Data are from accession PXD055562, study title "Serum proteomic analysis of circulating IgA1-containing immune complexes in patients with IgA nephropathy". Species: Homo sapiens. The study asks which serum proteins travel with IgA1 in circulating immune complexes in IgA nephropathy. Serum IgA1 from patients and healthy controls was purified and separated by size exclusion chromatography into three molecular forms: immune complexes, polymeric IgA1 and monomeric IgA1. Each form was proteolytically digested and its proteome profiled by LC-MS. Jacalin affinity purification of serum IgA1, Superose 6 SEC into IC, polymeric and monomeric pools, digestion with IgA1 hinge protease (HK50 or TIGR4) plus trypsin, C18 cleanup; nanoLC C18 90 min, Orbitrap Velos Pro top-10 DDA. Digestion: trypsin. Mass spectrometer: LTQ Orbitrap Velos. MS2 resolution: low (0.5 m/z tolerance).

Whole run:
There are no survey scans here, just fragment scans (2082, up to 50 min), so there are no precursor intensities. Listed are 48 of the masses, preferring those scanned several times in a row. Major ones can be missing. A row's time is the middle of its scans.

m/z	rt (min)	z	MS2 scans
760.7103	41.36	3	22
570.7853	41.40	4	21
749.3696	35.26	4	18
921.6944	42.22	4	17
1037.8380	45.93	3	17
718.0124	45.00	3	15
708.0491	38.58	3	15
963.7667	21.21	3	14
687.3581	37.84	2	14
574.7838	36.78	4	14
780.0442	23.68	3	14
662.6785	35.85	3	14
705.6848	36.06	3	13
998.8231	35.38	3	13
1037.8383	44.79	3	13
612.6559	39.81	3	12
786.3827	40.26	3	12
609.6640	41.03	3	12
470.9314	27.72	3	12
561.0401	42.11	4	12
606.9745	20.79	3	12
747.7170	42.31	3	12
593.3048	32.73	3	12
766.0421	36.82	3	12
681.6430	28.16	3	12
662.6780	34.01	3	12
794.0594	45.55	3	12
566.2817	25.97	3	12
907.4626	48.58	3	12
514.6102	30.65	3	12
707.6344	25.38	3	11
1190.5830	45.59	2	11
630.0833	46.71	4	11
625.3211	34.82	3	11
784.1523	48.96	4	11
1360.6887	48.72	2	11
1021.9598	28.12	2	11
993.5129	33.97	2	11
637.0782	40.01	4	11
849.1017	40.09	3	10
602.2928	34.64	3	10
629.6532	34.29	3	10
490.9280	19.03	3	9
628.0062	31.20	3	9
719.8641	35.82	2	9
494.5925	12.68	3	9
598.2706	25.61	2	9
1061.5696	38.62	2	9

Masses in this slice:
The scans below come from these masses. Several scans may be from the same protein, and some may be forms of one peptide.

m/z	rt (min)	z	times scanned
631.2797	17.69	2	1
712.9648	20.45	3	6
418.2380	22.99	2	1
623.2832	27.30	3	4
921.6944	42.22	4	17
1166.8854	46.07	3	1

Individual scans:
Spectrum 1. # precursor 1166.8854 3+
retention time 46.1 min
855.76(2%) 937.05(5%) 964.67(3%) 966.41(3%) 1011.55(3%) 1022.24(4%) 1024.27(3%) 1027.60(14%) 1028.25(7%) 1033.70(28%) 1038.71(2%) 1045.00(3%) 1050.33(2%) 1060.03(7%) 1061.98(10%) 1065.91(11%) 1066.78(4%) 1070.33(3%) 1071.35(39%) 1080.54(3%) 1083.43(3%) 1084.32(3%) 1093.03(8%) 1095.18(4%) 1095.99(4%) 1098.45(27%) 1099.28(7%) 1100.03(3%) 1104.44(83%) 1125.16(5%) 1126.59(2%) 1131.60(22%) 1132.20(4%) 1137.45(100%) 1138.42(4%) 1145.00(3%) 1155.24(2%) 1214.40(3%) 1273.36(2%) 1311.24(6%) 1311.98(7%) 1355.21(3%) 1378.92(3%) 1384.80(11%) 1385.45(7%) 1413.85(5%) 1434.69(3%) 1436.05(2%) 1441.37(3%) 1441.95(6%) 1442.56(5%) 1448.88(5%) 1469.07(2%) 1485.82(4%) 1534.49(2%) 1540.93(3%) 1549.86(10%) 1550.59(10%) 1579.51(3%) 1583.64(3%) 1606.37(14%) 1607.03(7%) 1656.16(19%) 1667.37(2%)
Ion assignments:
1448.88,y26(2+)
1311.24,b22(2+)
1384.80,b23(2+) +F
1549.86,b27(2+)
1033.70,b27(3+)
1606.37,b28(2+) +I
1071.35,b28(3+)
1656.16,b29(2+) +V
1137.45,b30(3+) +V
1104.44,b19(2+) or b29(3+)
Peptide candidates:
1. NVQFNYPHTSVTDVTQNNFHNYFGGSEIVVA - fair
Source protein: Inter-alpha-trypsin inhibitor heavy chain H2 (ITIH2, P19823), if the peptide is right

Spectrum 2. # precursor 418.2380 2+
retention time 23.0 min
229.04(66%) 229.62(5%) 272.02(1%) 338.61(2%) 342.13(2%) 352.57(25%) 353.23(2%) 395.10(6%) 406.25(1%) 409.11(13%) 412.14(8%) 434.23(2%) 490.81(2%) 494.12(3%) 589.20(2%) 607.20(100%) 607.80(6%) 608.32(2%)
Ion assignments: none made
Peptide candidates: no confident match

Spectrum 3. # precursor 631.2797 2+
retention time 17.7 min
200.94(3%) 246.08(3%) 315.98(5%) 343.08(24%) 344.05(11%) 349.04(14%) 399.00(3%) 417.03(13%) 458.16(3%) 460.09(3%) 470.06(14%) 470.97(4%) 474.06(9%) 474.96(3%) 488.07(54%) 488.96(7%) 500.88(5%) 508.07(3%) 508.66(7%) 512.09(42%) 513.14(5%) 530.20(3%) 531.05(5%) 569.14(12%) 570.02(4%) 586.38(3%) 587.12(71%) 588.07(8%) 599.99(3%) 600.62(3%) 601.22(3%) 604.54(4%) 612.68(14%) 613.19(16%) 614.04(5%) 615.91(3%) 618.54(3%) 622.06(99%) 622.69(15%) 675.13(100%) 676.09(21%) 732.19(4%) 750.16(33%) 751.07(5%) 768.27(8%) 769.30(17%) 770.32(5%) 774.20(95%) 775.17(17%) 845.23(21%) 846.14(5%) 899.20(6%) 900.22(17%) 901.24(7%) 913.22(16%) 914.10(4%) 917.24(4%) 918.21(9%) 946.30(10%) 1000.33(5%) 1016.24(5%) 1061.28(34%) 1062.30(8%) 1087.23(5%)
Ion assignments:
246.08,y2 +AR
349.04,y3 +C
512.09,y4 +Y
675.13,y5 +Y
774.20,y6 +V
845.23,y7 +A
946.30,y8 +T
474.06,y8(2+)
1061.28,y9 +D
200.94,b2 +AE
315.98,b3 +D
417.03,b4 +T
488.07,b5 +A
587.12,b6 +V
750.16,b7 +Y
913.22,b8 +Y
1016.24,b9 +C
1087.23,b10 +A
399.00,b4-H2O
470.06,b5-H2O
569.14,b6-H2O
732.19,b7-H2O
460.09,a5
622.06,p-H2O(2+)
470.97,b5-H2O iso1
488.96,b5 iso1
513.14,y4 iso1
570.02,b6-H2O iso1
588.07,b6 iso1
676.09,y5 iso1
751.07,b7 iso1
775.17,y6 iso1
846.14,y7 iso1
914.10,b8 iso1
1062.30,y9 iso1
Peptide candidates:
1. AEDTAVYYCAR - firm
Source protein: Immunoglobulin alpha-2 heavy chain (P0DOX2) (or a close relative)

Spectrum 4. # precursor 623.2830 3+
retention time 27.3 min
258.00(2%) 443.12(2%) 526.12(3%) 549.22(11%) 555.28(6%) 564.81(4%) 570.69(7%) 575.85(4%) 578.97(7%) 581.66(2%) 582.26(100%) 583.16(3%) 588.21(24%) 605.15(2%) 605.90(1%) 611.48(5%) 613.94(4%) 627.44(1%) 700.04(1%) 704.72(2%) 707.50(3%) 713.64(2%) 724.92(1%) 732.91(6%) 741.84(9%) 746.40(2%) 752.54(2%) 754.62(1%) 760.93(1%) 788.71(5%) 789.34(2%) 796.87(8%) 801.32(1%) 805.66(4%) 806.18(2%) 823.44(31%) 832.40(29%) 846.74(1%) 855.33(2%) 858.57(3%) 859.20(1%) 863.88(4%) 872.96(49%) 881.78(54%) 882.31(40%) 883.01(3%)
Ion assignments:
713.64,y13(2+)
741.84,y14(2+) +G
855.33,y16(2+) +VQ
575.85,b11(2+)
707.50,b14(2+) +CGC
832.40,b16(2+) +YS
881.78,b17(2+) +V
796.87,y15-H2O(2+)
823.44,b16-H2O(2+)
872.96,b17-H2O(2+)
Peptide candidates:
1. SAVQGPPERDLCGCYSVS - firm
Source protein: Immunoglobulin heavy constant alpha 1 (IGHA1, P01876) (or a close relative)

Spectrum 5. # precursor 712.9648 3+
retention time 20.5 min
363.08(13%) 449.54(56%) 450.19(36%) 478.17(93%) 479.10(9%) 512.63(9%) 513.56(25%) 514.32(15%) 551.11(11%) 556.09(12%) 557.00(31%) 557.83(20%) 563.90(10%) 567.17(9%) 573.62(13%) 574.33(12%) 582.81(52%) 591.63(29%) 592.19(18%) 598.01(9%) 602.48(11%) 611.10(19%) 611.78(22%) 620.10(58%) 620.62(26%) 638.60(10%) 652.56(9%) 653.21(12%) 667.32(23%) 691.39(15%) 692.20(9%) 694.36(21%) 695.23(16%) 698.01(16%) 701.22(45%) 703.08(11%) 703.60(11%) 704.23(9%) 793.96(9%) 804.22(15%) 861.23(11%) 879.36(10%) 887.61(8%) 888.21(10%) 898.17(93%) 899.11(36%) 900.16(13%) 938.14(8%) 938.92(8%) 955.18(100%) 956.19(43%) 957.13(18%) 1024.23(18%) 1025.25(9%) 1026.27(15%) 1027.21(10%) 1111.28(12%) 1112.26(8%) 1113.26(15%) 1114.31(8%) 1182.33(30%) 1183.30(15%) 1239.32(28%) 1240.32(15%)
Ion assignments:
363.08,y3 +TSR
551.11,y5 +GM
698.01,y6 +M[Oxidation]
898.17,y8 +PC
449.54,y8(2+)
955.18,y9 +G
478.17,y9(2+)
1026.27,y10 +A
513.56,y10(2+)
1113.26,y11 +S
557.00,y11(2+)
638.60,y12(2+) +Y
667.32,y13(2+) +G
804.22,b7
861.23,b8 +G
1024.23,b9 +Y
512.63,b9(2+)
1111.28,b10 +S
556.09,b10(2+)
1182.33,b11 +A
591.63,b11(2+)
1239.32,b12 +G
620.10,b12(2+)
793.96,b15(2+) +PCM[Oxidation]
888.21,b17(2+) +GM
582.81,b11-H2O(2+)
611.10,b12-H2O(2+)
899.11,y8 iso1
956.19,y9 iso1
1025.25,b9 iso1
1027.21,y10 iso1
1112.26,b10 iso1
1114.31,y11 iso1
1183.30,b11 iso1
1240.32,b12 iso1
Peptide candidates:
1. KEDSCQLGYSAGPCM[Oxidation]GMTSR - fair
2. KEDSCQLGYSAGPCMGM[Oxidation]TSR - speculative
Positional isomers that this scan does not fully resolve.
Source protein: Protein AMBP (AMBP, P02760)

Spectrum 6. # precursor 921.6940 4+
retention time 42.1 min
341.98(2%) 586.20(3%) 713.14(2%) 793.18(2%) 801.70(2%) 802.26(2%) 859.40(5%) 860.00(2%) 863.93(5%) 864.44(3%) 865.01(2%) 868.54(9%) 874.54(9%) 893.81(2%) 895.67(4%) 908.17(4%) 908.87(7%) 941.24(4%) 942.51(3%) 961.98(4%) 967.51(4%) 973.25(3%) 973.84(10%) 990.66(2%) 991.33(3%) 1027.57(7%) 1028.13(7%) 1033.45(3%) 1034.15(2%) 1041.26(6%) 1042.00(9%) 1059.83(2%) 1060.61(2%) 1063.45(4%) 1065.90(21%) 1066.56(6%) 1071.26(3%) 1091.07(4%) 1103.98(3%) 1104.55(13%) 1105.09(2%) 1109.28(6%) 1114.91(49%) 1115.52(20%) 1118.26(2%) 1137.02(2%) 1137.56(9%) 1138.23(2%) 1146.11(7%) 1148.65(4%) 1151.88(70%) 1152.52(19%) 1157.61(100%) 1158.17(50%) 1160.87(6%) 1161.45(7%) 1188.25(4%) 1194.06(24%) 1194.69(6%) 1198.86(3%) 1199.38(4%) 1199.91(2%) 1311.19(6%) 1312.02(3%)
Ion assignments:
859.40,y9
1063.45,y11 +FG
1042.00,y19(2+)
1091.07,y20(2+) +V
1148.65,y21(2+) +D
1065.90,y29(3+)
1114.91,y30(3+) +F
1157.61,y31(3+) +Q
1103.98,b19(2+)
1311.19,b22(2+) +HNY
874.54,b22(3+)
1137.56,b30(3+)
868.54,b22-H2O(3+)
973.84,b17(2+) or y27(3+)
Peptide candidates:
1. NVQFNYPHTSVTDVTQNNFHNYFGGSEIVVAGK - firm
Source protein: Inter-alpha-trypsin inhibitor heavy chain H2 (ITIH2, P19823)

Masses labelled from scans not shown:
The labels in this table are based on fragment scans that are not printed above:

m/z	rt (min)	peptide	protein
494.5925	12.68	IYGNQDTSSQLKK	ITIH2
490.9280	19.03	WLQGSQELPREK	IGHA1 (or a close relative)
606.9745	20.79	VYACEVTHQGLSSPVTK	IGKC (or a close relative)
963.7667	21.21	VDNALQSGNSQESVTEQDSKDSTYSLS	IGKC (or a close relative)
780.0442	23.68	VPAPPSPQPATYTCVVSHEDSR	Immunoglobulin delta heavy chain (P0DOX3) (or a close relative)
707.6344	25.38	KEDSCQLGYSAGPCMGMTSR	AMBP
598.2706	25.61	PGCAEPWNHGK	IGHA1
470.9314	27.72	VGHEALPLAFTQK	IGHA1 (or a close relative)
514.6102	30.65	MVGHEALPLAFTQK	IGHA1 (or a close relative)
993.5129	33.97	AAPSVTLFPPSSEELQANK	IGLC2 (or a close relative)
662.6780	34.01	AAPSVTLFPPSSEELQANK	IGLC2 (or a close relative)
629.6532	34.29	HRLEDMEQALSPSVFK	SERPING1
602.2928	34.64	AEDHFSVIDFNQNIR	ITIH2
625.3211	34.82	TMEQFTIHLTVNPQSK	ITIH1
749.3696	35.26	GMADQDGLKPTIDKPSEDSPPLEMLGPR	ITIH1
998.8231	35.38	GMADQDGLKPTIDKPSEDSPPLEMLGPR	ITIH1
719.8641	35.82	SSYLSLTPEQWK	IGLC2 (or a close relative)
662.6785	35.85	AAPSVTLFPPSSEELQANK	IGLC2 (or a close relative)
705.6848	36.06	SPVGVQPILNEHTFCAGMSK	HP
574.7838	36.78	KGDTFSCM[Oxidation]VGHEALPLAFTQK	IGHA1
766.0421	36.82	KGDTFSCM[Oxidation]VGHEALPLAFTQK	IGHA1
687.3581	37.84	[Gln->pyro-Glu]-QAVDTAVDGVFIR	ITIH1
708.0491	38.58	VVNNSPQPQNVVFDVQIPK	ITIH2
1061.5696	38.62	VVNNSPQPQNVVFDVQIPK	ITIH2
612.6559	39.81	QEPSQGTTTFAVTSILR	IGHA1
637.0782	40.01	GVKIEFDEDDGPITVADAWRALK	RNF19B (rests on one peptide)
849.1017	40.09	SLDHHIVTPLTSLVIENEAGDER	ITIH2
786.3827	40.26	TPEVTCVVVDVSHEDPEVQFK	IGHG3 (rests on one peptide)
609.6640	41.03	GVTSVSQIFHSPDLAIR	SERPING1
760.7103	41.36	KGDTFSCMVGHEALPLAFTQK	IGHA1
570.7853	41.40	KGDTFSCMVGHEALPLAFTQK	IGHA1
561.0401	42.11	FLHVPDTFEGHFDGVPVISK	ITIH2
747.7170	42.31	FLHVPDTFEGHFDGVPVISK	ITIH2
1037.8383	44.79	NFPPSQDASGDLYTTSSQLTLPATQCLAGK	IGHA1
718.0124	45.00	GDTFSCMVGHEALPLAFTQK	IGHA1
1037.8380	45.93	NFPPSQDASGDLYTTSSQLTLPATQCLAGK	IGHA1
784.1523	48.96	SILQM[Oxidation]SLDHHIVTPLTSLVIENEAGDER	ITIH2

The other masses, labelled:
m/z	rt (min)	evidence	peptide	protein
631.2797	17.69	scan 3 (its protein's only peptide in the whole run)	AEDTAVYYCAR	Immunoglobulin alpha-2 heavy chain (P0DOX2) (or a close relative) (rests on one peptide)
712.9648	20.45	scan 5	KEDSCQLGYSAGPCM[Oxidation]GMTSR (site uncertain)	AMBP
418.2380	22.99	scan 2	unknown	-
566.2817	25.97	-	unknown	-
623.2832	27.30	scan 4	SAVQGPPERDLCGCYSVS	IGHA1 (or a close relative)
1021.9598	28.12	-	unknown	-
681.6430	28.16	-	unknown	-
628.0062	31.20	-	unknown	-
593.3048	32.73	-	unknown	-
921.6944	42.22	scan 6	NVQFNYPHTSVTDVTQNNFHNYFGGSEIVVAGK	ITIH2
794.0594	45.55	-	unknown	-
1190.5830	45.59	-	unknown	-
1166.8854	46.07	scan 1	NVQFNYPHTSVTDVTQNNFHNYFGGSEIVVA (uncertain)	ITIH2, if the peptide is right
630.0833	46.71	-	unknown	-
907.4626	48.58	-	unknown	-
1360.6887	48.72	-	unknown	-